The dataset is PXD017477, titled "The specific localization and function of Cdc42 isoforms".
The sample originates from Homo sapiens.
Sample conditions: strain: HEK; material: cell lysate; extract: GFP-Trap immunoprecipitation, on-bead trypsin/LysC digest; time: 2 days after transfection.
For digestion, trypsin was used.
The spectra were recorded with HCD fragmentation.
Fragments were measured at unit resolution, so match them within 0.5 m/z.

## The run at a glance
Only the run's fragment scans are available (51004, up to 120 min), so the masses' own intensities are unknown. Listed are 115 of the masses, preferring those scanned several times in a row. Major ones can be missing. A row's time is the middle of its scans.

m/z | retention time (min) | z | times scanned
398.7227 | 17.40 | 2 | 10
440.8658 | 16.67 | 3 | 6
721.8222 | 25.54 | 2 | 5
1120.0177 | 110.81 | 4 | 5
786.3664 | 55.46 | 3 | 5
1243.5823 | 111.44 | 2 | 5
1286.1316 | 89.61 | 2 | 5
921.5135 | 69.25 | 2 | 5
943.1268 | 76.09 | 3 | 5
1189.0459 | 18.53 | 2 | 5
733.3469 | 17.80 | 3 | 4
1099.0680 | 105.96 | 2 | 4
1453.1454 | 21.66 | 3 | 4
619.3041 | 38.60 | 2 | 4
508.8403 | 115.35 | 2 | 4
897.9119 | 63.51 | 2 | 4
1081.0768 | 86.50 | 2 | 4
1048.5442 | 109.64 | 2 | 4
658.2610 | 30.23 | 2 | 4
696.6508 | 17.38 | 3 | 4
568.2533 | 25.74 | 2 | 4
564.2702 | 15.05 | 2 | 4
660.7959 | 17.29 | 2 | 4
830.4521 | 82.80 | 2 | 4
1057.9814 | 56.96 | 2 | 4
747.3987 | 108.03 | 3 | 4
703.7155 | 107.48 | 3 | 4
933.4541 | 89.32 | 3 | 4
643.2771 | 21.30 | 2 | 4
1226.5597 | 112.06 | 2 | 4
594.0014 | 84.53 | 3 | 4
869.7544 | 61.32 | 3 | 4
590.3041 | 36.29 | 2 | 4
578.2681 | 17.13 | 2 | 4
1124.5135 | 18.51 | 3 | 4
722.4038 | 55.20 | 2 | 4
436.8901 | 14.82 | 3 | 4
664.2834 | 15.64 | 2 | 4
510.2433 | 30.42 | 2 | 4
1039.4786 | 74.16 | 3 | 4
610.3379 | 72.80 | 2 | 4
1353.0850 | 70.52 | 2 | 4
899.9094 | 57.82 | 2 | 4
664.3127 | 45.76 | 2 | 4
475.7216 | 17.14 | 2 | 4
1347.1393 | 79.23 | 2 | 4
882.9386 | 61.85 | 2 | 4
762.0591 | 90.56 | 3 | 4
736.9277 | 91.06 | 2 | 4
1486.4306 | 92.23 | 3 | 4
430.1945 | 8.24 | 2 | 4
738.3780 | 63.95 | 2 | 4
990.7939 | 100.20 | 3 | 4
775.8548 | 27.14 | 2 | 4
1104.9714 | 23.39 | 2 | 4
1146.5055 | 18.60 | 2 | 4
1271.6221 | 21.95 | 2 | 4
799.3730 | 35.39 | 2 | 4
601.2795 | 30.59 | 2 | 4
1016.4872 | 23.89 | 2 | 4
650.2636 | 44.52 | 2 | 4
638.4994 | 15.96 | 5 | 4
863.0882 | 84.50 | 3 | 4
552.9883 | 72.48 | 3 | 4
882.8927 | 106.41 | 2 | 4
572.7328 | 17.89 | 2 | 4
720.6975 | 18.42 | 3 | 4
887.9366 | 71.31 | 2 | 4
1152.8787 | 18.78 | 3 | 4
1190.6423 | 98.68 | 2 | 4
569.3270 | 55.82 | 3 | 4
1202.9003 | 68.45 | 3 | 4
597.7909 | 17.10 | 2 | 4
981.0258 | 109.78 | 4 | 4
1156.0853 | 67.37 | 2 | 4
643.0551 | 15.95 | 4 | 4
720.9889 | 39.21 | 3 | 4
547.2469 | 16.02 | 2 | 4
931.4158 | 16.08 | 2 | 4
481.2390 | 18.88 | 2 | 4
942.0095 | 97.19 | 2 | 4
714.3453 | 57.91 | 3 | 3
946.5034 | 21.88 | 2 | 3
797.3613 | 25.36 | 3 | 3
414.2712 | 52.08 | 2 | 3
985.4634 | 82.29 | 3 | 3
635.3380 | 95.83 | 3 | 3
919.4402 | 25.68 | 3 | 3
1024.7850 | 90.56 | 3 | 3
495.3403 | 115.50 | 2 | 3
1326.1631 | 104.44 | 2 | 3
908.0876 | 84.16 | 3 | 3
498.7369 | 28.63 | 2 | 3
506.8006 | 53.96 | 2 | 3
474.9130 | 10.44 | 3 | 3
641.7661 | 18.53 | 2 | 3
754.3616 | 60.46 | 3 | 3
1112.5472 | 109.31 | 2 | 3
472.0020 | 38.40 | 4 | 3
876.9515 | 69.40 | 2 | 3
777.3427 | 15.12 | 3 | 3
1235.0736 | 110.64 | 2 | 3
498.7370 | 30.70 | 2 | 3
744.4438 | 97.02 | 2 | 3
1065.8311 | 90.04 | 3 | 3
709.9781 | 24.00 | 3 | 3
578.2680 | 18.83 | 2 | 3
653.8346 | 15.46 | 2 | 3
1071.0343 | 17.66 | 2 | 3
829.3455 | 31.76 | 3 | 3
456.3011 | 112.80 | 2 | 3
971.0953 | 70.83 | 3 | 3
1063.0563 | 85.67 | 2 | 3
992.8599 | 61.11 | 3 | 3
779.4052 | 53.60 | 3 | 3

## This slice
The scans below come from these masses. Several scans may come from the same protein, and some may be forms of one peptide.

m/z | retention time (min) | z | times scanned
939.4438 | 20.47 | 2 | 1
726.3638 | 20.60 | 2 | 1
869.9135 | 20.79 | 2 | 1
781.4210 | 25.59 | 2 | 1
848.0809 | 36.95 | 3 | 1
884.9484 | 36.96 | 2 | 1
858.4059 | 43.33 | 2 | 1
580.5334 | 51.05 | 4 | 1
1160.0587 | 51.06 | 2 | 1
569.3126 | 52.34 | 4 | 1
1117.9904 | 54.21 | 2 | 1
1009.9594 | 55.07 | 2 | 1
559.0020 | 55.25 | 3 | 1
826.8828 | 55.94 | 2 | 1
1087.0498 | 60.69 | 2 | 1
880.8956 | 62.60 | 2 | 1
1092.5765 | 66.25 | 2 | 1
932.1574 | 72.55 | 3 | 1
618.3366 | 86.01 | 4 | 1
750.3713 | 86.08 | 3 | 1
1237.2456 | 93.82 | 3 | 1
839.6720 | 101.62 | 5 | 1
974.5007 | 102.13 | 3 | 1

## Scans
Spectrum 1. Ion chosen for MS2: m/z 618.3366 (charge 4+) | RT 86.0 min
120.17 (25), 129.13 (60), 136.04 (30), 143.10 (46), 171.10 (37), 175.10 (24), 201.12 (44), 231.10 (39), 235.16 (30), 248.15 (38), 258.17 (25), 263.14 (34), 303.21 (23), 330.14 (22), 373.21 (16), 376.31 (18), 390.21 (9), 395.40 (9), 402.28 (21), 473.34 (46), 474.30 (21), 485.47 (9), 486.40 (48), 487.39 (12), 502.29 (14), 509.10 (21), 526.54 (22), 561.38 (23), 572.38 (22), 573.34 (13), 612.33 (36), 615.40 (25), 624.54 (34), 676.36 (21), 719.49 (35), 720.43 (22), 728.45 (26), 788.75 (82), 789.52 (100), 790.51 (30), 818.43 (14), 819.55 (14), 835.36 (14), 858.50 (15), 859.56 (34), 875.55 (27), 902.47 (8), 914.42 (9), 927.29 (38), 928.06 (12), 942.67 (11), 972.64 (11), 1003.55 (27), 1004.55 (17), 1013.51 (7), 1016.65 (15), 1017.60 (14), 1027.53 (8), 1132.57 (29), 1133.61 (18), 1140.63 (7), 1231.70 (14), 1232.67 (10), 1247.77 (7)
Interpreted peaks:
175.10 → y(1) +R
303.21 → y(2) +K
561.38 → y(4) +EE
676.36 → y(5) +D
789.52 → y(6) +L
395.40 → y(6)++
902.47 → y(7) +L
1003.55 → y(8) +T
502.29 → y(8)++
1132.57 → y(9) +E
1231.70 → y(10) +V
927.29 → y(17)++
171.10 → b(2) +VA
1013.51 → b(11)
143.10 → a(2)
790.51 → y(6) isotope
1004.55 → y(8) isotope
1133.61 → y(9) isotope
1232.67 → y(10) isotope
Best match: VAESCKPGAGLLLVETLLDEEKR
Confidence in the match: strong, 90%
Protein: Probable bifunctional dTTP/UTP pyrophosphatase/methyltransferase protein (ASMTL, O95671)

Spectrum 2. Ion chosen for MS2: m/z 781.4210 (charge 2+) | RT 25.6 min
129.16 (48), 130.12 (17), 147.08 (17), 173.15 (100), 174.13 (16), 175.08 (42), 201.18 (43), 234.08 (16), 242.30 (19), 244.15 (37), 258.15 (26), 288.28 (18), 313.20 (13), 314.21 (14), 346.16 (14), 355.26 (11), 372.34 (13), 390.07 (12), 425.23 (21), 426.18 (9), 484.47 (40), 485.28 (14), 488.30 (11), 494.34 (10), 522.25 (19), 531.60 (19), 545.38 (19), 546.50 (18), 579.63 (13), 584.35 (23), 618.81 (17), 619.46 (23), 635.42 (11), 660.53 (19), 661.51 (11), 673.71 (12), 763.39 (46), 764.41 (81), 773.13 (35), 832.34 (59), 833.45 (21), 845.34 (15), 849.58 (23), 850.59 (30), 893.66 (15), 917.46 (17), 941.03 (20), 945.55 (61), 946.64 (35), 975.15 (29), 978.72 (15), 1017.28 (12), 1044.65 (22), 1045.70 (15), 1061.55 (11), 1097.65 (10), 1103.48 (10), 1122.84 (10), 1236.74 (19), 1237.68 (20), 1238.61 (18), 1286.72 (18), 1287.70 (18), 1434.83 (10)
Interpreted peaks:
175.08 → y(1) +R
288.28 → y(2) +L
545.38 → y(4) +EK
660.53 → y(5) +D
832.34 → y(7) +GD
945.55 → y(8) +L
1044.65 → y(9) +V
1286.72 → y(11) +NQ
258.15 → b(2)-H2O
833.45 → y(7) isotope
946.64 → y(8) isotope
1045.70 → y(9) isotope
1287.70 → y(11) isotope
Best match: KFNQVLGDDEKLR
Confidence in the match: very strong, 99%
Protein: Sister chromatid cohesion protein PDS5 homolog A (PDS5A, Q29RF7)

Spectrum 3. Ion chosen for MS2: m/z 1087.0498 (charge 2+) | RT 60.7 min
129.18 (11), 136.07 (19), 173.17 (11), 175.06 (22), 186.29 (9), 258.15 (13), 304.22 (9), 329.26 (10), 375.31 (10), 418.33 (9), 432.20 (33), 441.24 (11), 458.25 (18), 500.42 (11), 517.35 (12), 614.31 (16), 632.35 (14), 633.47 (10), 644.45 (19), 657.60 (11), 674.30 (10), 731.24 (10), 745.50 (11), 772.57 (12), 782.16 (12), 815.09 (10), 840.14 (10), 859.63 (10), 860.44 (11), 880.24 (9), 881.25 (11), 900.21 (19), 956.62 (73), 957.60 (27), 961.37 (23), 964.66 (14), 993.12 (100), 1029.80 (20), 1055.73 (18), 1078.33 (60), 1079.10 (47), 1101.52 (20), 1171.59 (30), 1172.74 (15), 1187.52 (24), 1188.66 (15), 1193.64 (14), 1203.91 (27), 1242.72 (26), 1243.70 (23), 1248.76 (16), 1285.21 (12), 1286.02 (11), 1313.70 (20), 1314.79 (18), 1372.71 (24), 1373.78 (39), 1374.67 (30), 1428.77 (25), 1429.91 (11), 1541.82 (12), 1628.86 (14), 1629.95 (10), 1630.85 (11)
Interpreted peaks:
175.06 → y(1) +R
304.22 → y(2) +E
644.45 → y(6)
772.57 → y(7) +K
859.63 → y(8) +S
956.62 → y(9) +P
1171.59 → y(11) +SQ
1242.72 → y(12) +A
1313.70 → y(13) +A
657.60 → y(13)++
1428.77 → y(14) +D
1541.82 → y(15) +L
1628.86 → y(16) +S
815.09 → y(16)++
900.21 → y(18)++ +GL
1029.80 → y(20)++ +MQ
375.31 → b(3) +DMQ
432.20 → b(4) +G
632.35 → b(6) +LS
745.50 → b(7) +L
860.44 → b(8) +D
614.31 → b(6)-H2O
517.35 → a(5)
1078.33 → precursor-H2O++
957.60 → y(9) isotope
1172.74 → y(11) isotope
1243.70 → y(12) isotope
1314.79 → y(13) isotope
1429.91 → y(14) isotope
1629.95 → y(16) isotope
Best match: DMQGLSLDAASQPSKGGLLER
Confidence in the match: very strong, 99%
Protein: Multivesicular body subunit 12A (MVB12A, Q96EY5)

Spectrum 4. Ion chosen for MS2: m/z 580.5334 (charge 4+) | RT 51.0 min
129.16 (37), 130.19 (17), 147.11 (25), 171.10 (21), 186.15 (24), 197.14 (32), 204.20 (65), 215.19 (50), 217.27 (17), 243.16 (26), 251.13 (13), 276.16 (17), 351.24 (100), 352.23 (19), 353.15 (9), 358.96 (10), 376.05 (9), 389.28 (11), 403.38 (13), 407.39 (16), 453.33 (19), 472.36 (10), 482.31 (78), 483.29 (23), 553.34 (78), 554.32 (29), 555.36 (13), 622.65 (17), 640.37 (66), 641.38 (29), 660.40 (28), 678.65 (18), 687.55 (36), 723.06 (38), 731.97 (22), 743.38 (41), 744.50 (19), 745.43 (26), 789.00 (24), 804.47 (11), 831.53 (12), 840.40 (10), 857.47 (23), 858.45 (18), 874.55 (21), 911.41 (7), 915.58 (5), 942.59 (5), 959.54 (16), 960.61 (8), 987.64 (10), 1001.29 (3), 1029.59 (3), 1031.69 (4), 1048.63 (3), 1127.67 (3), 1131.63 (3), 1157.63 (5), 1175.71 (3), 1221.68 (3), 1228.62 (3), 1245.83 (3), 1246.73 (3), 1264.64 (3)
Interpreted peaks:
147.11 → y(1) +K
204.20 → y(2) +G
351.24 → y(3) +F
482.31 → y(4) +M
553.34 → y(5) +A
640.37 → y(6) +S
743.38 → y(7) +C
857.47 → y(8) +N
243.16 → b(2) +EL
1175.71 → b(10)
731.97 → b(13)++ +SEA
789.00 → b(14)++ +N
129.16 → y(1)-H2O
186.15 → y(2)-H2O
911.41 → y(9)-NH3
1228.62 → y(12)-NH3
453.33 → b(4)-H2O
959.54 → b(8)-H2O
1157.63 → b(10)-H2O
687.55 → b(12)-H2O++
723.06 → b(13)-H2O++
215.19 → a(2)
831.53 → b(7)-H2O or b(15)-H2O++
840.40 → y(8)-NH3 or b(15)++
352.23 → y(3) isotope
483.29 → y(4) isotope
554.32 → y(5) isotope
641.38 → y(6) isotope
744.50 → y(7) isotope
Best match: ELLDLHKQPTSEANCSAMFGK
Confidence in the match: strong, 90%
Protein: Sister chromatid cohesion protein PDS5 homolog A (PDS5A, Q29RF7)

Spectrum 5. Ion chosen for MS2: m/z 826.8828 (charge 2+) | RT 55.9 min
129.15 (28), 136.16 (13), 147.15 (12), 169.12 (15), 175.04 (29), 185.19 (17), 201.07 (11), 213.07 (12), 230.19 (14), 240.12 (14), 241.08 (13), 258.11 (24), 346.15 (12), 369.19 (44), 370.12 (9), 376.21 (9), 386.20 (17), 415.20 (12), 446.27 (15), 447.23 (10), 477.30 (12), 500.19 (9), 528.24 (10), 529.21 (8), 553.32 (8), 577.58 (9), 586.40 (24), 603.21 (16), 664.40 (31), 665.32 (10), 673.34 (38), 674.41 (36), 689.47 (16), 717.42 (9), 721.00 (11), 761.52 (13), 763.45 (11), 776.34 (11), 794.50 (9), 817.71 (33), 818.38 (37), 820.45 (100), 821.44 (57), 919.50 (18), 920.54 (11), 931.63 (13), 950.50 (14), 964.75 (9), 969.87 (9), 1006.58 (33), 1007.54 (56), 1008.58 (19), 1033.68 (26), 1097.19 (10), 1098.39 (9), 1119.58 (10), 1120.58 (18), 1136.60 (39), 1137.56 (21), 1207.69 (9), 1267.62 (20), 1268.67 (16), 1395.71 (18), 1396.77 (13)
Interpreted peaks:
175.04 → y(1) +R
446.27 → y(4) +GLT
664.40 → y(6) +SM
763.45 → y(7) +V
820.45 → y(8) +G
919.50 → y(9) +V
1033.68 → y(10) +N
1136.60 → y(11) +C
1267.62 → y(12) +M
1395.71 → y(13) +Q
258.11 → b(2) +QE
386.20 → b(3) +Q
1119.58 → y(11)-NH3
240.12 → b(2)-H2O
369.19 → b(3)-NH3
500.19 → b(4)-NH3
603.21 → b(5)-NH3
230.19 → a(2)
817.71 → precursor-H2O++
370.12 → b(3)-NH3 isotope
665.32 → y(6) isotope
821.44 → y(8) isotope
920.54 → y(9) isotope
1137.56 → y(11) isotope
1268.67 → y(12) isotope
1396.77 → y(13) isotope
Best match: QEQMCNVGVSMGLTR
Confidence in the match: strong, 90%
Protein: Guanine nucleotide-binding protein-like 3 (GNL3, Q9BVP2)

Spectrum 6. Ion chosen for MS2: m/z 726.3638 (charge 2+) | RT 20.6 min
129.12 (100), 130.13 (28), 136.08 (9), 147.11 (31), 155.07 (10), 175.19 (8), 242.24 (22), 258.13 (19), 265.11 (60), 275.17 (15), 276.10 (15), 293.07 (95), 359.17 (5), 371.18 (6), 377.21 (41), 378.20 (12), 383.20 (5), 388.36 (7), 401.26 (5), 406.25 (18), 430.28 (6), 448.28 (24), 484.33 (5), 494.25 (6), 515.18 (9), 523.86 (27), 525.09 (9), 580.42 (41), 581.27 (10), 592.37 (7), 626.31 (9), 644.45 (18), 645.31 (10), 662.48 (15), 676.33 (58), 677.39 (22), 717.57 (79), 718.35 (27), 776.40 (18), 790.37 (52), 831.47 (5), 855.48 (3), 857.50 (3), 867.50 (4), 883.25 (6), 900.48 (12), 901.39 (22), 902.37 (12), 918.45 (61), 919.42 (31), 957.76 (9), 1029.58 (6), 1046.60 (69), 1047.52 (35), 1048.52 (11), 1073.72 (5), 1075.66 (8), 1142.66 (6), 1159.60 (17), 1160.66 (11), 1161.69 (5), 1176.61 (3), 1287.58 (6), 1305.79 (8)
Interpreted peaks:
147.11 → y(1) +K
276.10 → y(2) +E
377.21 → y(3) +T
448.28 → y(4) +A
676.33 → y(6) +PM
790.37 → y(7) +N
918.45 → y(8) +Q
1046.60 → y(9) +K
523.86 → y(9)++
1159.60 → y(10) +I
580.42 → y(10)++
293.07 → b(2) +EY
406.25 → b(3) +I
662.48 → b(5) +KQ
776.40 → b(6) +N
1075.66 → b(9) +PMA
1176.61 → b(10) +T
129.12 → y(1)-H2O
258.13 → y(2)-H2O
359.17 → y(3)-H2O
430.28 → y(4)-H2O
900.48 → y(8)-H2O
901.39 → y(8)-NH3
1029.58 → y(9)-NH3
1142.66 → y(10)-NH3
275.17 → b(2)-H2O
855.48 → b(7)-H2O
1287.58 → b(11)-H2O
265.11 → a(2)
644.45 → b(5)-H2O or b(11)-H2O++
717.57 → precursor-H2O++
136.08 → imm Y
677.39 → y(6) isotope
902.37 → y(8)-NH3 isotope
919.42 → y(8) isotope
1047.52 → y(9) isotope
1160.66 → y(10) isotope
Best match: EYIKQNPMATEK
Confidence in the match: very strong, 99%
Protein: Sister chromatid cohesion protein PDS5 homolog A (PDS5A, Q29RF7)

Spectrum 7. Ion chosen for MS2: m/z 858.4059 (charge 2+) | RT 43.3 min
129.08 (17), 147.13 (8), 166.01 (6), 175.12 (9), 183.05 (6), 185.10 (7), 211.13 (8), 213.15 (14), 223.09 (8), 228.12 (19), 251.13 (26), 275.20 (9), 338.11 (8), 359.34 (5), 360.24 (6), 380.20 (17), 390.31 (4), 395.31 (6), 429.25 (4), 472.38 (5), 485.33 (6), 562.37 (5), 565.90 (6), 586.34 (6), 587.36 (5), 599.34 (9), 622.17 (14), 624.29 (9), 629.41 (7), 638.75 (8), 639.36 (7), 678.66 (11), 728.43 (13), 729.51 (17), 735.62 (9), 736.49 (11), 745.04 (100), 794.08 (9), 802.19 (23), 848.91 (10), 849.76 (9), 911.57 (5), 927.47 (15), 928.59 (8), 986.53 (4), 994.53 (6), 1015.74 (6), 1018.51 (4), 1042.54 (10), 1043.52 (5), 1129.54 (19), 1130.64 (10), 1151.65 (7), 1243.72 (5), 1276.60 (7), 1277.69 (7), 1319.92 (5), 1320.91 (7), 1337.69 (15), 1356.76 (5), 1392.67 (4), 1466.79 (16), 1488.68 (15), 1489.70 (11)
Interpreted peaks:
175.12 → y(1) +R
338.11 → y(2) +Y
485.33 → y(3) +F
599.34 → y(4) +N
728.43 → y(5) +E
927.47 → y(7) +AK
1042.54 → y(8) +D
1129.54 → y(9) +S
1276.60 → y(10) +F
638.75 → y(10)++
1488.68 → y(12) +PD
745.04 → y(12)++
802.19 → y(13)++ +N
228.12 → b(2) +LN
211.13 → b(2)-NH3
928.59 → y(7) isotope
1043.52 → y(8) isotope
1130.64 → y(9) isotope
1277.69 → y(10) isotope
1489.70 → y(12) isotope
Best match: LNPDFSDAKENFYR
Confidence in the match: very strong, 99%
Protein: Protein arginine N-methyltransferase 9 (PRMT9, Q6P2P2)

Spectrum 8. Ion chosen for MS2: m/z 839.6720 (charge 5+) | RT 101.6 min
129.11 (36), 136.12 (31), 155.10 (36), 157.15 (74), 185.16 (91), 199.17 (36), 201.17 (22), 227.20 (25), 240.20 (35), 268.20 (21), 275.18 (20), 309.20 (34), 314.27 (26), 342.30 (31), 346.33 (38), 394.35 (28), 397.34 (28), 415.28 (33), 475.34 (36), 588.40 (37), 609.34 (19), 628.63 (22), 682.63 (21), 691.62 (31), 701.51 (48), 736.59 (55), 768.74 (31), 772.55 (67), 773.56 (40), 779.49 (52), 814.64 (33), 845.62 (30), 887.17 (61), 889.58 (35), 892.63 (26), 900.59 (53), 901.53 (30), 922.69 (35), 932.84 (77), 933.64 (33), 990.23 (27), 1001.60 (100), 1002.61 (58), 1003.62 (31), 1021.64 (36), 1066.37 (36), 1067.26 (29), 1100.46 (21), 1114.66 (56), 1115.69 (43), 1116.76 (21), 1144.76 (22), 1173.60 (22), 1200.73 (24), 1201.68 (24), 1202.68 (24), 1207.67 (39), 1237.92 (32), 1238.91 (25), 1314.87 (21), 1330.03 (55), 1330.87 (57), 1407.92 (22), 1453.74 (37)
Interpreted peaks:
275.18 → y(3) +GAK
346.33 → y(4) +A
475.34 → y(5) +E
588.40 → y(6) +L
701.51 → y(7) +L
772.55 → y(8) +A
900.59 → y(9) +Q
1001.60 → y(10) +T
1114.66 → y(11) +L
691.62 → y(14)++ +PGI
768.74 → y(16)++ +PG
932.84 → y(27)+++
185.16 → b(2) +LA
314.27 → b(3) +E
415.28 → b(4) +T
1173.60 → b(11)
1100.46 → b(20)++
814.64 → b(22)+++ +LE
1330.03 → b(24)++ +CN
887.17 → b(24)+++
201.17 → y(2)-NH3
397.34 → b(4)-H2O
157.15 → a(2)
136.12 → imm Y
773.56 → y(8) isotope
901.53 → y(9) isotope
1002.61 → y(10) isotope
1115.69 → y(11) isotope
Best match: LAETLAQIYLGKPSRPPHLLLECNPGPGILTQALLEAGAK with an M+1 precursor
Confidence in the match: strong, 85%
Protein: Dimethyladenosine transferase 2, mitochondrial (TFB2M, Q9H5Q4)

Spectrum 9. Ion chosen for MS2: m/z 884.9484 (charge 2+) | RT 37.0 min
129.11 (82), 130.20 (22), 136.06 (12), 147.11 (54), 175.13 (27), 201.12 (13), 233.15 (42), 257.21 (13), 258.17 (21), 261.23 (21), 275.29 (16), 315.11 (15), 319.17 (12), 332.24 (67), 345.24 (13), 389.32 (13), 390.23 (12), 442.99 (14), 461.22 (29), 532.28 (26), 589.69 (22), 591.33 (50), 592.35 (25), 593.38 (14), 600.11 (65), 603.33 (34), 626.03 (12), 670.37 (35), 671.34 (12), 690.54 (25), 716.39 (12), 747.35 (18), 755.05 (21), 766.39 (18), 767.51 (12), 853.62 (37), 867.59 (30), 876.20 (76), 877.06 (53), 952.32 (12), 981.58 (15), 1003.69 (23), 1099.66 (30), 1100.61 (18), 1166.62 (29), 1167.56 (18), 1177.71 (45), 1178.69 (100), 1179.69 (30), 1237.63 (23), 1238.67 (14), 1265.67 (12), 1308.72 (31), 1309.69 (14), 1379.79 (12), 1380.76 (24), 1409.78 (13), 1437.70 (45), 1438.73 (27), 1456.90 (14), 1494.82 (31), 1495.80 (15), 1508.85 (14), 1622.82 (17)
Interpreted peaks:
147.11 → y(1) +K
275.29 → y(2) +Q
332.24 → y(3) +G
461.22 → y(4) +E
532.28 → y(5) +A
603.33 → y(6) +A
766.39 → y(7) +Y
626.03 → y(11)++
1379.79 → y(12) +E
690.54 → y(12)++
1508.85 → y(13) +E
755.05 → y(13)++
261.23 → b(2) +FL
390.23 → b(3) +E
1003.69 → b(8)
1166.62 → b(9) +Y
1237.63 → b(10) +A
1308.72 → b(11) +A
1437.70 → b(12) +E
1494.82 → b(13) +G
1622.82 → b(14) +Q
129.11 → y(1)-H2O
257.21 → y(2)-H2O
258.17 → y(2)-NH3
315.11 → y(3)-NH3
716.39 → b(6)-H2O
233.15 → a(2)
1409.78 → a(12)
876.20 → precursor-H2O++
136.06 → imm Y
1167.56 → b(9) isotope
1238.67 → b(10) isotope
1309.69 → b(11) isotope
1438.73 → b(12) isotope
1495.80 → b(13) isotope
Best match: FLEETNRLYAAEGQK
Confidence in the match: very strong, 99%
Protein: Cullin-4B (CUL4B, Q13620)

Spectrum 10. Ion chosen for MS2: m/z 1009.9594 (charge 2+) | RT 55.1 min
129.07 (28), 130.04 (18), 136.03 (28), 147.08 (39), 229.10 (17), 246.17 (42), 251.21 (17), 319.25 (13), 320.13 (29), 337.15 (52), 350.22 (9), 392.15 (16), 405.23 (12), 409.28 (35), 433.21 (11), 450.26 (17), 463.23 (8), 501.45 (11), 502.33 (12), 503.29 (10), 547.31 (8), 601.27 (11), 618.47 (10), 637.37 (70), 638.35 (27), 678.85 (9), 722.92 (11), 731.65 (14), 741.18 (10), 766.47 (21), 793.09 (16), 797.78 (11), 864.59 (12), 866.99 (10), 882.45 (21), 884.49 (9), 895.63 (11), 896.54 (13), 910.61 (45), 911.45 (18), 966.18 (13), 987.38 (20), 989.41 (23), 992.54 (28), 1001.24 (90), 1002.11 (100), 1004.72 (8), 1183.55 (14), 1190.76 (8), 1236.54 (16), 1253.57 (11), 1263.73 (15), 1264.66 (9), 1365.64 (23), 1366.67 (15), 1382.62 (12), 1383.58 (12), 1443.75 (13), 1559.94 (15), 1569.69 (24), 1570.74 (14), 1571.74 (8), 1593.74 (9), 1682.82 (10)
Interpreted peaks: none
Best match: no reliable match

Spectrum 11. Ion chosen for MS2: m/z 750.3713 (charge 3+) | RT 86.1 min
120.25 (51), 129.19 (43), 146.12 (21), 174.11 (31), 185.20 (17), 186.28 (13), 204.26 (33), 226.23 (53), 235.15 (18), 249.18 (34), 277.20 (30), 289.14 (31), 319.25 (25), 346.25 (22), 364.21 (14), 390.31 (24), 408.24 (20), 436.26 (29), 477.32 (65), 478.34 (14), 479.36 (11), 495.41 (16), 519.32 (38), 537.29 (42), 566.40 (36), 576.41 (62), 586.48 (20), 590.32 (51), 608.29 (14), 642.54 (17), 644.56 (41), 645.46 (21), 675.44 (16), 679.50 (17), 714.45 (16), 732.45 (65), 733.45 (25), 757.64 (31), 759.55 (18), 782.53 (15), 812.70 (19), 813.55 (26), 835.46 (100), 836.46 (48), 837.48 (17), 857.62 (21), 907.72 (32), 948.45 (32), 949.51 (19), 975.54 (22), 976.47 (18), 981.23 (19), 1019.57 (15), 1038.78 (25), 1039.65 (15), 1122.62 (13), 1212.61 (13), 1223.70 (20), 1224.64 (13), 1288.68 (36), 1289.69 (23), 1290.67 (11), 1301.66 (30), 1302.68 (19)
Interpreted peaks:
204.26 → y(2) +GK
319.25 → y(3) +D
390.31 → y(4) +A
477.32 → y(5) +S
576.41 → y(6) +V
675.44 → y(7) +V
732.45 → y(8) +G
835.46 → y(9) +C
948.45 → y(10) +L
1019.57 → y(11) +A
1288.68 → y(14) +PAT
757.64 → y(16)++ +PK
907.72 → y(19)++ +TAQ
981.23 → y(20)++ +F
1038.78 → y(21)++ +D
174.11 → b(1) +[+42.0106]-M
289.14 → b(2) +D
436.26 → b(3) +F
537.29 → b(4) +T
608.29 → b(5) +A
1301.66 → b(12)
759.55 → b(14)++ +LC
129.19 → y(1)-H2O
714.45 → y(8)-H2O
812.70 → y(17)-H2O++
590.32 → b(5)-H2O
1212.61 → b(11)-H2O
642.54 → b(12)-H2O++
146.12 → a(1)
408.24 → a(3)
120.25 → imm F
478.34 → y(5) isotope
733.45 → y(8) isotope
836.46 → y(9) isotope
949.51 → y(10) isotope
1289.69 → y(14) isotope
1302.68 → b(12) isotope
Best match: [+42.0106]-MDFTAQPKPATALCGVVSADGK
Confidence in the match: strong, 90%
Protein: Sister chromatid cohesion protein PDS5 homolog A (PDS5A, Q29RF7)

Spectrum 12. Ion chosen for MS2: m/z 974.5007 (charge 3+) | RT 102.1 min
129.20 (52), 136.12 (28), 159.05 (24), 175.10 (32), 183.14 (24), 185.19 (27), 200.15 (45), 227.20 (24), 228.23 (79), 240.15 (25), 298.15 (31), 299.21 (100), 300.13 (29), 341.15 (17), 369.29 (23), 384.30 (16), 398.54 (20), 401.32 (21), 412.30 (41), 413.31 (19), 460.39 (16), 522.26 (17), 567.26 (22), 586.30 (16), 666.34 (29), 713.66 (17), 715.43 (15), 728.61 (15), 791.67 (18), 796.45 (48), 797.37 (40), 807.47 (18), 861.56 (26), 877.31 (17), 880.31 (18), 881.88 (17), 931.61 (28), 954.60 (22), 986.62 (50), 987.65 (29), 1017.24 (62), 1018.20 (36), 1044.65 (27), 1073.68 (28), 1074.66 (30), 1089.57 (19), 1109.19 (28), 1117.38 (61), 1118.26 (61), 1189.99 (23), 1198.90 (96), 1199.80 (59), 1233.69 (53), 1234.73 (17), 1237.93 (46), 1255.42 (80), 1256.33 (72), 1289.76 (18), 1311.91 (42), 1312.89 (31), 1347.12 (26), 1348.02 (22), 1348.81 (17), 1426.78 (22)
Interpreted peaks:
175.10 → y(1) +R
401.32 → y(3) +LI
861.56 → y(7)
1089.57 → y(9) +ID
1289.76 → y(11) +EA
1426.78 → y(12) +H
1017.24 → y(18)++
1073.68 → y(19)++ +I
1117.38 → y(20)++ +S
1198.90 → y(21)++ +Y
1255.42 → y(22)++ +L
1311.91 → y(23)++ +I
1347.12 → y(24)++ +A
228.23 → b(2) +NL
299.21 → b(3) +A
412.30 → b(4) +I
715.43 → y(6)-H2O
200.15 → a(2)
384.30 → y(3)-NH3 or a(4)
136.12 → imm Y
Best match: NLAILYSIGDTFSVHEAIDKCNDLIR with an M+1 precursor
Confidence in the match: strong, 90%
Protein: HEAT repeat-containing protein 5A (HEATR5A, Q86XA9)

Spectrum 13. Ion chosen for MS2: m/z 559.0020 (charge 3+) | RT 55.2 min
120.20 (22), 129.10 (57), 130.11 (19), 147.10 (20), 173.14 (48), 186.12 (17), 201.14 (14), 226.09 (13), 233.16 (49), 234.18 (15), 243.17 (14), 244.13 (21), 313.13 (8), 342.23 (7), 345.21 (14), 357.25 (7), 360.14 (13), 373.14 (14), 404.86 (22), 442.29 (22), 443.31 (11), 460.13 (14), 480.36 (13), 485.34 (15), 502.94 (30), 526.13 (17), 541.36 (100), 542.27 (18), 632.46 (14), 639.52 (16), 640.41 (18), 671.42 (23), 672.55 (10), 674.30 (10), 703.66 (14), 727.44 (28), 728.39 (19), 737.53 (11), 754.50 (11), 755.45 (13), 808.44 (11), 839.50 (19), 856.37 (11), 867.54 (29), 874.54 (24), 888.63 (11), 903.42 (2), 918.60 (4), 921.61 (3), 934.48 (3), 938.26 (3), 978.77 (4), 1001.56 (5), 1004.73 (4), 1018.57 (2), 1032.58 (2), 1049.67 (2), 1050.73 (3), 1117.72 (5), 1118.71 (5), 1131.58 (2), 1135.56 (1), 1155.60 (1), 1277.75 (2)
Interpreted peaks:
147.10 → y(1) +K
360.14 → y(3) +NV
671.42 → y(6) +LPT
808.44 → y(7) +H
404.86 → y(7)++
921.61 → y(8) +I
978.77 → y(9) +G
1049.67 → y(10) +A
1277.75 → y(12) +DI
639.52 → y(12)++
703.66 → y(13)++ +K
526.13 → y(15)+++ +GI
754.50 → b(8)
867.54 → b(9) +I
1004.73 → b(10) +H
502.94 → b(10)++
1117.72 → b(11) +L
342.23 → y(3)-H2O
541.36 → y(5)-NH3
903.42 → y(8)-H2O
1032.58 → y(10)-NH3
485.34 → a(5)
129.10 → a(2) or y(1)-H2O
542.27 → y(5)-NH3 isotope
672.55 → y(6) isotope
Best match: VGIKDIAGIHLPTNVK
Confidence in the match: very strong, 99%
Protein: Protein arginine N-methyltransferase 9 (PRMT9, Q6P2P2)

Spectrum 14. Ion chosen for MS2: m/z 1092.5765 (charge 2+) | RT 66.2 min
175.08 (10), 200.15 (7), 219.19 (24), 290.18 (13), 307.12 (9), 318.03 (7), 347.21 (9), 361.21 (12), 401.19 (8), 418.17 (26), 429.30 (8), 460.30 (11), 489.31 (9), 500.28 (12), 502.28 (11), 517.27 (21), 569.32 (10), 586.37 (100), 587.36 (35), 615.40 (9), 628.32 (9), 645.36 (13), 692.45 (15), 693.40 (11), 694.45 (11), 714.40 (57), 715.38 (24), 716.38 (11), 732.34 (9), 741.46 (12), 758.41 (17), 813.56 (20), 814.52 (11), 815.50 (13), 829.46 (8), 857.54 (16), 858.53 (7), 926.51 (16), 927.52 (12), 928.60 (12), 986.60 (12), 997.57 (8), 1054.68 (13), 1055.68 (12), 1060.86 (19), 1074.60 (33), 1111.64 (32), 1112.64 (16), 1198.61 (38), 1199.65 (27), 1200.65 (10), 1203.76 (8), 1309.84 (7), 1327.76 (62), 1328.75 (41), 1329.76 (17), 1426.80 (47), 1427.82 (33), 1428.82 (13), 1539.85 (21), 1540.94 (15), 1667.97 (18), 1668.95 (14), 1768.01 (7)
Interpreted peaks:
615.40 → y(5)
813.56 → y(7) +PT
926.51 → y(8) +L
1426.80 → y(12)
714.40 → y(12)++
500.28 → b(4)
758.41 → b(6) +EE
1054.68 → b(8)-H2O
814.52 → y(7) isotope
927.52 → y(8) isotope
1427.82 → y(12) isotope
Best match: [Acetyl]-SWALEEWKEGLPTRALQK
Confidence in the match: strong, 90%
Protein: Centromere protein F (CENPF, P49454)

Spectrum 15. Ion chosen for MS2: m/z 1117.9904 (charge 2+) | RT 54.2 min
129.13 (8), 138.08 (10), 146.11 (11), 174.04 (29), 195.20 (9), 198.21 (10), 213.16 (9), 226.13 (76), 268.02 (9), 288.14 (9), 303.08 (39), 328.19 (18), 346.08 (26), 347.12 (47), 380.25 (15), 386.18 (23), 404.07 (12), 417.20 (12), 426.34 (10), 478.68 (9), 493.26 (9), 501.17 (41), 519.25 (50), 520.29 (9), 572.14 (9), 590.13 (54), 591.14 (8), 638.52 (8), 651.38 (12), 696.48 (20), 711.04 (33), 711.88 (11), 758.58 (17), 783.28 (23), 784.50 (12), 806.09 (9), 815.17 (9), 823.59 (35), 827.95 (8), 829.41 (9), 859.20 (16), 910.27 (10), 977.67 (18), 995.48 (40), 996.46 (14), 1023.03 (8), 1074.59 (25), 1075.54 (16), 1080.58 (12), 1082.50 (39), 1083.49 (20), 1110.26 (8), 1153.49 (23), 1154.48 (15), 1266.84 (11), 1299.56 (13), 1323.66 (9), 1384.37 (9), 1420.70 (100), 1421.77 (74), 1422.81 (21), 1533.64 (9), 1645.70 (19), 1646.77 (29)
Interpreted peaks:
347.12 → y(3) +PCK
696.48 → y(6) +PHD
783.28 → y(7) +S
995.48 → y(9) +PD
1082.50 → y(10) +S
1323.66 → y(13) +GLA
1420.70 → y(14) +P
711.04 → y(14)++
1645.70 → y(16) +PQ
823.59 → y(16)++
859.20 → y(17)++ +A
174.04 → b(1) +[+42.0106]-M
303.08 → b(2) +E
404.07 → b(3) +T
519.25 → b(4) +D
590.13 → b(5) +A
815.17 → b(7) +PQ
129.13 → y(1)-H2O
386.18 → b(3)-H2O
501.17 → b(4)-H2O
572.14 → b(5)-H2O
146.11 → a(1)
1153.49 → y(11) or b(11)
520.29 → b(4) isotope
591.14 → b(5) isotope
996.46 → y(9) isotope
1083.49 → y(10) isotope
1421.77 → y(14) isotope
Best match: [+42.0106]-METDAPQPGLASPDSPHDPCK
Confidence in the match: strong, 90%
Protein: RNA-binding protein Musashi homolog 1 (MSI1, O43347)

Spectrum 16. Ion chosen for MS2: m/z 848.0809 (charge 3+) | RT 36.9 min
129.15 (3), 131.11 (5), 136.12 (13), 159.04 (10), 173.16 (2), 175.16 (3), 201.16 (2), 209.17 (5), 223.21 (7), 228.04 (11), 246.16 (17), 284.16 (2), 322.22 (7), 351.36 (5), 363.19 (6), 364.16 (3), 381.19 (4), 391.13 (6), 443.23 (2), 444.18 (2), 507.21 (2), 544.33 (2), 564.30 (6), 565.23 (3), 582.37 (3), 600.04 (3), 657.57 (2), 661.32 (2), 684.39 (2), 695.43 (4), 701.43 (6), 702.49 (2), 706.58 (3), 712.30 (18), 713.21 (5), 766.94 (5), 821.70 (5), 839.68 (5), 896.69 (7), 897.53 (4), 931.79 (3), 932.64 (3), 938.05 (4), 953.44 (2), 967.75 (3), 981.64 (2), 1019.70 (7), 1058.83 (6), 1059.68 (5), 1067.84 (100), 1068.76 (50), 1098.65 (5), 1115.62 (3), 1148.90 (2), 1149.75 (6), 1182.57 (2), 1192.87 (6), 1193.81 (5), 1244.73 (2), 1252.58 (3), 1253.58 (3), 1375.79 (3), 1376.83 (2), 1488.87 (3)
Interpreted peaks:
175.16 → y(1) +R
507.21 → y(4) +GFQ
564.30 → y(5) +G
701.43 → y(6) +H
351.36 → y(6)++
896.69 → y(17)++
967.75 → y(19)++ +AA
1067.84 → y(21)++ +PC
1192.87 → y(23)++ +SY
159.04 → b(2) +SA
246.16 → b(3) +S
228.04 → b(3)-H2O
391.13 → b(4)-H2O
131.11 → a(2)
712.30 → y(21)+++ or y(14)-H2O++
136.12 → imm Y
565.23 → y(5) isotope
702.49 → y(6) isotope
Best match: SASYPCAAPRPGAPETTALHGGFQR
Confidence in the match: strong, 90%
Protein: Autophagy-related protein 9A (ATG9A, Q7Z3C6)

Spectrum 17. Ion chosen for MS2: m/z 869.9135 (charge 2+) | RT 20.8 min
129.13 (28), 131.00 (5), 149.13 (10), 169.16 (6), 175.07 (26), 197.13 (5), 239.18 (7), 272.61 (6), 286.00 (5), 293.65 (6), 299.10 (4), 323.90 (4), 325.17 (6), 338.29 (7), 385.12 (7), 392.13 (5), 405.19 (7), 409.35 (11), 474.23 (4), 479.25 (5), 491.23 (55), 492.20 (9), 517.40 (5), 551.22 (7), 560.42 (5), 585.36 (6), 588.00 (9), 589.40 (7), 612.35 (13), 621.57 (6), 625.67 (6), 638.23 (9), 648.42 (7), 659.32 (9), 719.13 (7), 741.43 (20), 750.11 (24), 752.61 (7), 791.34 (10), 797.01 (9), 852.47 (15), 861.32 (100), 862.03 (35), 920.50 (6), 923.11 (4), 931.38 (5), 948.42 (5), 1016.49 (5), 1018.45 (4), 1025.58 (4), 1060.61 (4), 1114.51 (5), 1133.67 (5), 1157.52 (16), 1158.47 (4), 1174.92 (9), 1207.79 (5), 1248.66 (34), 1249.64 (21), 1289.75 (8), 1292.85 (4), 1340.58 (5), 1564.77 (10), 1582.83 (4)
Interpreted peaks:
175.07 → y(1) +R
491.23 → y(4) +MAN
948.42 → y(8)
588.00 → y(10)++ +PE
750.11 → y(13)++ +PVK
338.29 → b(3) +[Gln->pyro-Glu]-QEP
791.34 → b(7)
920.50 → b(8) +E
1133.67 → b(10) +GR
1248.66 → b(11) +D
1564.77 → b(14) +MAN
474.23 → y(4)-NH3
589.40 → y(5)-NH3
931.38 → y(8)-NH3
1060.61 → y(9)-NH3
1157.52 → y(10)-NH3
409.35 → a(4)
861.32 → precursor-H2O++
492.20 → y(4) isotope
1158.47 → y(10)-NH3 isotope
1249.64 → b(11) isotope
Best match: [Gln->pyro-Glu]-QEPVKPEEGRDMANR
Confidence in the match: very strong, 99%
Protein: Transforming protein RhoA (RHOA, P61586)

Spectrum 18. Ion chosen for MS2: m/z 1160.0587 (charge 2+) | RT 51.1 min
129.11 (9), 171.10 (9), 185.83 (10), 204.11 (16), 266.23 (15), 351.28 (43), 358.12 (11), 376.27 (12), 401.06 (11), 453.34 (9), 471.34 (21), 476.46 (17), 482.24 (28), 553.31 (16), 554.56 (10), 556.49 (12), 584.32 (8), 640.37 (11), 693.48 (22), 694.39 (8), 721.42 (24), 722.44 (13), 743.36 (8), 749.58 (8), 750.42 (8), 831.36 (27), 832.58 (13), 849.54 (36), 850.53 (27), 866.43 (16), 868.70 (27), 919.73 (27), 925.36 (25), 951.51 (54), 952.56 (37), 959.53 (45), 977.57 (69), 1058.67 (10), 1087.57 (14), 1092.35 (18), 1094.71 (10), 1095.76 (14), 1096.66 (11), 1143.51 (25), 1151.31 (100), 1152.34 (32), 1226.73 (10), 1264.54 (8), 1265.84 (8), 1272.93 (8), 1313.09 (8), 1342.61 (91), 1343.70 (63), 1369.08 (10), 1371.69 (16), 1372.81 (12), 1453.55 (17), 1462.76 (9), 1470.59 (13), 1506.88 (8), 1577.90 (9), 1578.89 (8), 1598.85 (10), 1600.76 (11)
Same neutral mass as scan 4, in a different charge state and at about the same time. Shared peaks include that scan's y(2), y(3), y(4), y(5), y(6) and y(7).
Interpreted peaks:
204.11 → y(2) +GK
351.28 → y(3) +F
482.24 → y(4) +M
553.31 → y(5) +A
640.37 → y(6) +S
743.36 → y(7) +C
1342.61 → y(13)
1470.59 → y(14) +Q
1598.85 → y(15) +K
868.70 → y(16)++ +H
1095.76 → y(20)++
471.34 → b(4)
584.32 → b(5) +L
721.42 → b(6) +H
849.54 → b(7) +K
977.57 → b(8) +Q
1462.76 → b(13)
1058.67 → b(19)++
129.11 → y(1)-H2O
453.34 → b(4)-H2O
959.53 → b(8)-H2O
693.48 → a(6)
1151.31 → precursor-H2O++
722.44 → b(6) isotope
1343.70 → y(13) isotope
Best match: ELLDLHKQPTSEANCSAMFGK
Confidence in the match: strong, 90%
Protein: Sister chromatid cohesion protein PDS5 homolog A (PDS5A, Q29RF7)

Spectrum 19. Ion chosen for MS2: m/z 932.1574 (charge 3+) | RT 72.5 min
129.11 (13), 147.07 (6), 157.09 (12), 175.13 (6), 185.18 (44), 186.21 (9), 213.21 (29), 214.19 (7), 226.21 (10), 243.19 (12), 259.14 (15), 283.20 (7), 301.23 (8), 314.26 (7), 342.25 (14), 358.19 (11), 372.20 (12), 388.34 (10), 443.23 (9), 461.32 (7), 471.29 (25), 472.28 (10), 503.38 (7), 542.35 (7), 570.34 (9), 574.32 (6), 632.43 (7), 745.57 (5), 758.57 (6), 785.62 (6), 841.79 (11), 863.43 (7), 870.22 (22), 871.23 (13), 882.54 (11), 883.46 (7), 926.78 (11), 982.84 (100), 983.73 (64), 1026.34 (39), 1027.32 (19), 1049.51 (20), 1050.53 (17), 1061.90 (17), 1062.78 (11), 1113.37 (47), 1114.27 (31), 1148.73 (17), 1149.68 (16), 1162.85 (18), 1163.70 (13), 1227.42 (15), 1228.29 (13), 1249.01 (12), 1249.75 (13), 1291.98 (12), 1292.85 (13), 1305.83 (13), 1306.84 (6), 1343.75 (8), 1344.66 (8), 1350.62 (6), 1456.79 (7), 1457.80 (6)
Interpreted peaks:
147.07 → y(1) +K
388.34 → y(3) +LK
503.38 → y(4) +D
632.43 → y(5) +E
745.57 → y(6) +L
882.54 → y(7) +H
1343.75 → y(11)
1456.79 → y(12) +L
841.79 → y(15)++ +PGA
870.22 → y(16)++ +G
982.84 → y(18)++ +PQ
1026.34 → y(19)++ +S
1061.90 → y(20)++ +A
1162.85 → y(22)++ +VC
1227.42 → y(23)++ +E
1291.98 → y(24)++ +E
213.21 → b(2) +VL
342.25 → b(3) +E
471.29 → b(4) +E
570.34 → b(5) +V
129.11 → y(1)-H2O
185.18 → a(2)
314.26 → a(3)
443.23 → a(4)
542.35 → a(5)
1113.37 → y(21)++ or b(11)
472.28 → b(4) isotope
883.46 → y(7) isotope
1457.80 → y(12) isotope
Best match: VLEEVCASPQGPGALFVQSHLEDLKK
Confidence in the match: strong, 90%
Protein: RRP12-like protein (RRP12, Q5JTH9)

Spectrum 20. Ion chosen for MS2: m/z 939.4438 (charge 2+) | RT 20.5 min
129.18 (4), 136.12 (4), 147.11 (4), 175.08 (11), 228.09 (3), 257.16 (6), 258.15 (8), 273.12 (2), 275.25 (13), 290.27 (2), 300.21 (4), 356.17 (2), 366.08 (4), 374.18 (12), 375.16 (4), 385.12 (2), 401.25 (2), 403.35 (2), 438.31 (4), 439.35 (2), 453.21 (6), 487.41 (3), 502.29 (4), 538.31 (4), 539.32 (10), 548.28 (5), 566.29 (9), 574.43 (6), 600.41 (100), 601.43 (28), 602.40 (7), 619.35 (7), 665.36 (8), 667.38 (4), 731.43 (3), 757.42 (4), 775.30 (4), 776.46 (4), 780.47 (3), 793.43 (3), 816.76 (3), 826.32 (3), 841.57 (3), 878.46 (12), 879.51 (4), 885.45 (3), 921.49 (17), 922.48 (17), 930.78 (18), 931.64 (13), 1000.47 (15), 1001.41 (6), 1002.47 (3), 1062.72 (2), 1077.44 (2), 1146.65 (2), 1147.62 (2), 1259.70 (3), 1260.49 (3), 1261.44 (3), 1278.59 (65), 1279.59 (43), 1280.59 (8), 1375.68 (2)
Interpreted peaks:
175.08 → y(1) +R
600.41 → y(5)
878.46 → y(7) +YD
1259.70 → y(10) +HED
619.35 → b(5)
885.45 → b(7) +HE
1000.47 → b(8) +D
1278.59 → b(10) +YD
1375.68 → b(11) +P
257.16 → y(2)-NH3
487.41 → b(4)-NH3
1261.44 → b(10)-NH3
930.78 → precursor-H2O++
136.12 → imm Y
601.43 → y(5) isotope
879.51 → y(7) isotope
1001.41 → b(8) isotope
1279.59 → b(10) isotope
Best match: LYARDHEDYDPQTVR
Confidence in the match: very strong, 99%
Protein: Ubiquitin carboxyl-terminal hydrolase 9X (USP9X, Q93008)

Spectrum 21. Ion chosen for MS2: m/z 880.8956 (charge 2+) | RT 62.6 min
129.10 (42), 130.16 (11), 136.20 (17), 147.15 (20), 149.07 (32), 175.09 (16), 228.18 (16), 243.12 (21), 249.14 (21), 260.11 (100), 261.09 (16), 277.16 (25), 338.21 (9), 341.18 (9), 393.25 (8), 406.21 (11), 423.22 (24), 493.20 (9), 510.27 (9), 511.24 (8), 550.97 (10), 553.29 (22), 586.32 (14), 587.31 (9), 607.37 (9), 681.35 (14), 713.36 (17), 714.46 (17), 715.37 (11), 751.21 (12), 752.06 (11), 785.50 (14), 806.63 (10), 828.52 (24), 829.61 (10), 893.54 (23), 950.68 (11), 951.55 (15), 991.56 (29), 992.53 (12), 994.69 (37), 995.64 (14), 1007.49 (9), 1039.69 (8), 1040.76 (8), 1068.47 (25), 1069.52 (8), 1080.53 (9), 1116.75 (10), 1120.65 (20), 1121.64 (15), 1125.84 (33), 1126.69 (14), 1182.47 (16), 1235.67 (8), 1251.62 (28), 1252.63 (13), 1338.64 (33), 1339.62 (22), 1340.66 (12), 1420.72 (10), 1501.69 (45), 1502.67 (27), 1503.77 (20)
Interpreted peaks:
147.15 → y(1) +K
553.29 → y(4) +FMK
681.35 → y(5) +Q
828.52 → y(6) +F
991.56 → y(7) +Y
1120.65 → y(8) +E
1251.62 → y(9) +M
1338.64 → y(10) +S
1501.69 → y(11) +Y
260.11 → b(2) +MQ
423.22 → b(3) +Y
510.27 → b(4) +S
1080.53 → b(8)
129.10 → y(1)-H2O
243.12 → b(2)-NH3
493.20 → b(4)-NH3
406.21 → b(3)-NH3 or y(3)
136.20 → imm Y
829.61 → y(6) isotope
992.53 → y(7) isotope
1121.64 → y(8) isotope
1252.63 → y(9) isotope
1339.62 → y(10) isotope
1502.67 → y(11) isotope
Best match: MQYSMEYFQFMKK
Confidence in the match: very strong, 99%
Protein: Ubiquitin carboxyl-terminal hydrolase 9X (USP9X, Q93008)

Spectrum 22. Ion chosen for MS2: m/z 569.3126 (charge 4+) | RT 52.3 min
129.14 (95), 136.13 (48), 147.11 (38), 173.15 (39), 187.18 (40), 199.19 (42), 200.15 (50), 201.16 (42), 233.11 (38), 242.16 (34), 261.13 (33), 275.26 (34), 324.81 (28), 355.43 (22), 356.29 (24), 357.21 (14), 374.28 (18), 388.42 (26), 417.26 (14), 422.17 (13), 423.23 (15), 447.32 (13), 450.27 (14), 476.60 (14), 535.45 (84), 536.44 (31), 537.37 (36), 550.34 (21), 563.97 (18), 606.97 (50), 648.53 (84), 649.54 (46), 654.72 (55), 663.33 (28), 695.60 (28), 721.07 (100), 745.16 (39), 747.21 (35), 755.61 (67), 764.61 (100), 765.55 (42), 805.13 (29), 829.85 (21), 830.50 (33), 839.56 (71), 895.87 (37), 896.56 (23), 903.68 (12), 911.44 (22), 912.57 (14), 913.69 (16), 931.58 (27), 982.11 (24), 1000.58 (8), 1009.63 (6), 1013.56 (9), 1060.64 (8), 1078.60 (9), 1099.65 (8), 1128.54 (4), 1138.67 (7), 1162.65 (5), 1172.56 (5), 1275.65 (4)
Interpreted peaks:
147.11 → y(1) +K
275.26 → y(2) +K
388.42 → y(3) +L
535.45 → y(4) +F
648.53 → y(5) +L
324.81 → y(5)++
374.28 → y(6)++ +V
200.15 → b(2) +AQ
450.27 → b(4) +IH
606.97 → b(10)++
663.33 → b(11)++ +L
721.07 → b(12)++ +D
764.61 → b(13)++ +S
1000.58 → b(17)++
129.14 → y(1)-H2O
931.58 → y(8)-H2O
805.13 → b(14)-H2O++
550.34 → a(5)
536.44 → y(4) isotope
649.54 → y(5) isotope
Best match: AQIHQFREDSLDSVLFLKK
Confidence in the match: very strong, 99%
Protein: Cullin-4B (CUL4B, Q13620)

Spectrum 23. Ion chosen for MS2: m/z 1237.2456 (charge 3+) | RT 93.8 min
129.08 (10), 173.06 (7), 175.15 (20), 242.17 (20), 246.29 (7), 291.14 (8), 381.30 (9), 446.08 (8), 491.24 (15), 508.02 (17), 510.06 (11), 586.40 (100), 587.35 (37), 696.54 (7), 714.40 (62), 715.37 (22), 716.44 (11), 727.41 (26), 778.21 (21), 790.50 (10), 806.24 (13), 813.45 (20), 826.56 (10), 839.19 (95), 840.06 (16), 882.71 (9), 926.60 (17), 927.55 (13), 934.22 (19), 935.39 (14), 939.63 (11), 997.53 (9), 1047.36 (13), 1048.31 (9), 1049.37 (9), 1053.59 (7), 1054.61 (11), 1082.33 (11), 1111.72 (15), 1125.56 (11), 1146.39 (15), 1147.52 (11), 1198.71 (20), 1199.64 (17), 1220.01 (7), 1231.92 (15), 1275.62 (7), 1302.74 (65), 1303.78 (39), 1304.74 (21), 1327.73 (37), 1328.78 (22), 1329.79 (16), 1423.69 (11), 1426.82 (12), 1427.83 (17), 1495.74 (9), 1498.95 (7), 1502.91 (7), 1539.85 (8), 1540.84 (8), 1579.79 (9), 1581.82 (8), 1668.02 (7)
Interpreted peaks:
291.14 → y(3) +GSK
491.24 → y(5) +AE
246.29 → y(5)++
727.41 → y(7) +HV
826.56 → y(8) +V
939.63 → y(9) +L
1579.79 → y(15)
790.50 → y(15)++
839.19 → y(16)++ +P
882.71 → y(17)++ +S
806.24 → y(23)+++
242.17 → b(2) +[Acetyl]-AQ
1423.69 → b(11)
1581.82 → b(13) +AS
129.08 → y(1)-H2O
1198.71 → b(21)-H2O++
Best match: [Acetyl]-AQFDTEYQRLEASYSDSPPGEEDLLVHVAEGSK
Confidence in the match: strong, 90%
Protein: Autophagy-related protein 9A (ATG9A, Q7Z3C6)

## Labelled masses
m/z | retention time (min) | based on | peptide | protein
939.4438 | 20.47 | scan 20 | LYARDHEDYDPQTVR | USP9X
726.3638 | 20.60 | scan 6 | EYIKQNPMATEK | PDS5A
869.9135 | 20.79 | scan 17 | [Gln->pyro-Glu]-QEPVKPEEGRDMANR | RHOA
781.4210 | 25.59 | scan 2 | KFNQVLGDDEKLR | PDS5A
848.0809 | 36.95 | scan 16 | SASYPCAAPRPGAPETTALHGGFQR | ATG9A
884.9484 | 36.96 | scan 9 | FLEETNRLYAAEGQK | CUL4B
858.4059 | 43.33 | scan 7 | LNPDFSDAKENFYR | PRMT9
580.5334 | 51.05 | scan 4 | ELLDLHKQPTSEANCSAMFGK | PDS5A
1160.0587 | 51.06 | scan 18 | ELLDLHKQPTSEANCSAMFGK | PDS5A
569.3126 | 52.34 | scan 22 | AQIHQFREDSLDSVLFLKK | CUL4B
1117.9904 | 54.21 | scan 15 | [+42.0106]-METDAPQPGLASPDSPHDPCK | MSI1
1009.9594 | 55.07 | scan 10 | unassigned | -
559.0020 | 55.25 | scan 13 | VGIKDIAGIHLPTNVK | PRMT9
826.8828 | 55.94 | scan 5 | QEQMCNVGVSMGLTR | GNL3
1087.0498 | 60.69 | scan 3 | DMQGLSLDAASQPSKGGLLER | MVB12A
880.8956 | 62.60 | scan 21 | MQYSMEYFQFMKK | USP9X
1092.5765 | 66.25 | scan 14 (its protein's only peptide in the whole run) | [Acetyl]-SWALEEWKEGLPTRALQK | CENPF (rests on one peptide)
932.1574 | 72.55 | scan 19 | VLEEVCASPQGPGALFVQSHLEDLKK | RRP12
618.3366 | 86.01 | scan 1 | VAESCKPGAGLLLVETLLDEEKR | ASMTL
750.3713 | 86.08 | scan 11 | [+42.0106]-MDFTAQPKPATALCGVVSADGK | PDS5A
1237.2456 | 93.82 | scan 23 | [Acetyl]-AQFDTEYQRLEASYSDSPPGEEDLLVHVAEGSK | ATG9A
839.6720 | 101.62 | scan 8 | LAETLAQIYLGKPSRPPHLLLECNPGPGILTQALLEAGAK with an M+1 precursor | TFB2M
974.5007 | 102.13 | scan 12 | NLAILYSIGDTFSVHEAIDKCNDLIR with an M+1 precursor | HEATR5A

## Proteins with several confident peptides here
- Scans 2, 4, 6, 11 and 18: 4 peptides of Sister chromatid cohesion protein PDS5 homolog A (PDS5A, Q29RF7). These scans cover residues 1-22, 518-538, 558-570 and 981-992 of its 1337 residues.
- Scans 7 and 13: 2 peptides of Protein arginine N-methyltransferase 9 (PRMT9, Q6P2P2). These scans cover residues 130-143 and 319-334 of its 845 residues.
- Scans 9 and 22: 2 peptides of Cullin-4B (CUL4B, Q13620). These scans cover residues 270-288 and 389-403 of its 913 residues.
- Scans 16 and 23: 2 peptides of Autophagy-related protein 9A (ATG9A, Q7Z3C6). These scans cover residues 2-34 and 759-783 of its 839 residues.
- Scans 20 and 21: 2 peptides of Ubiquitin carboxyl-terminal hydrolase 9X (USP9X, Q93008). These scans cover residues 629-643 and 2003-2015 of its 2554 residues.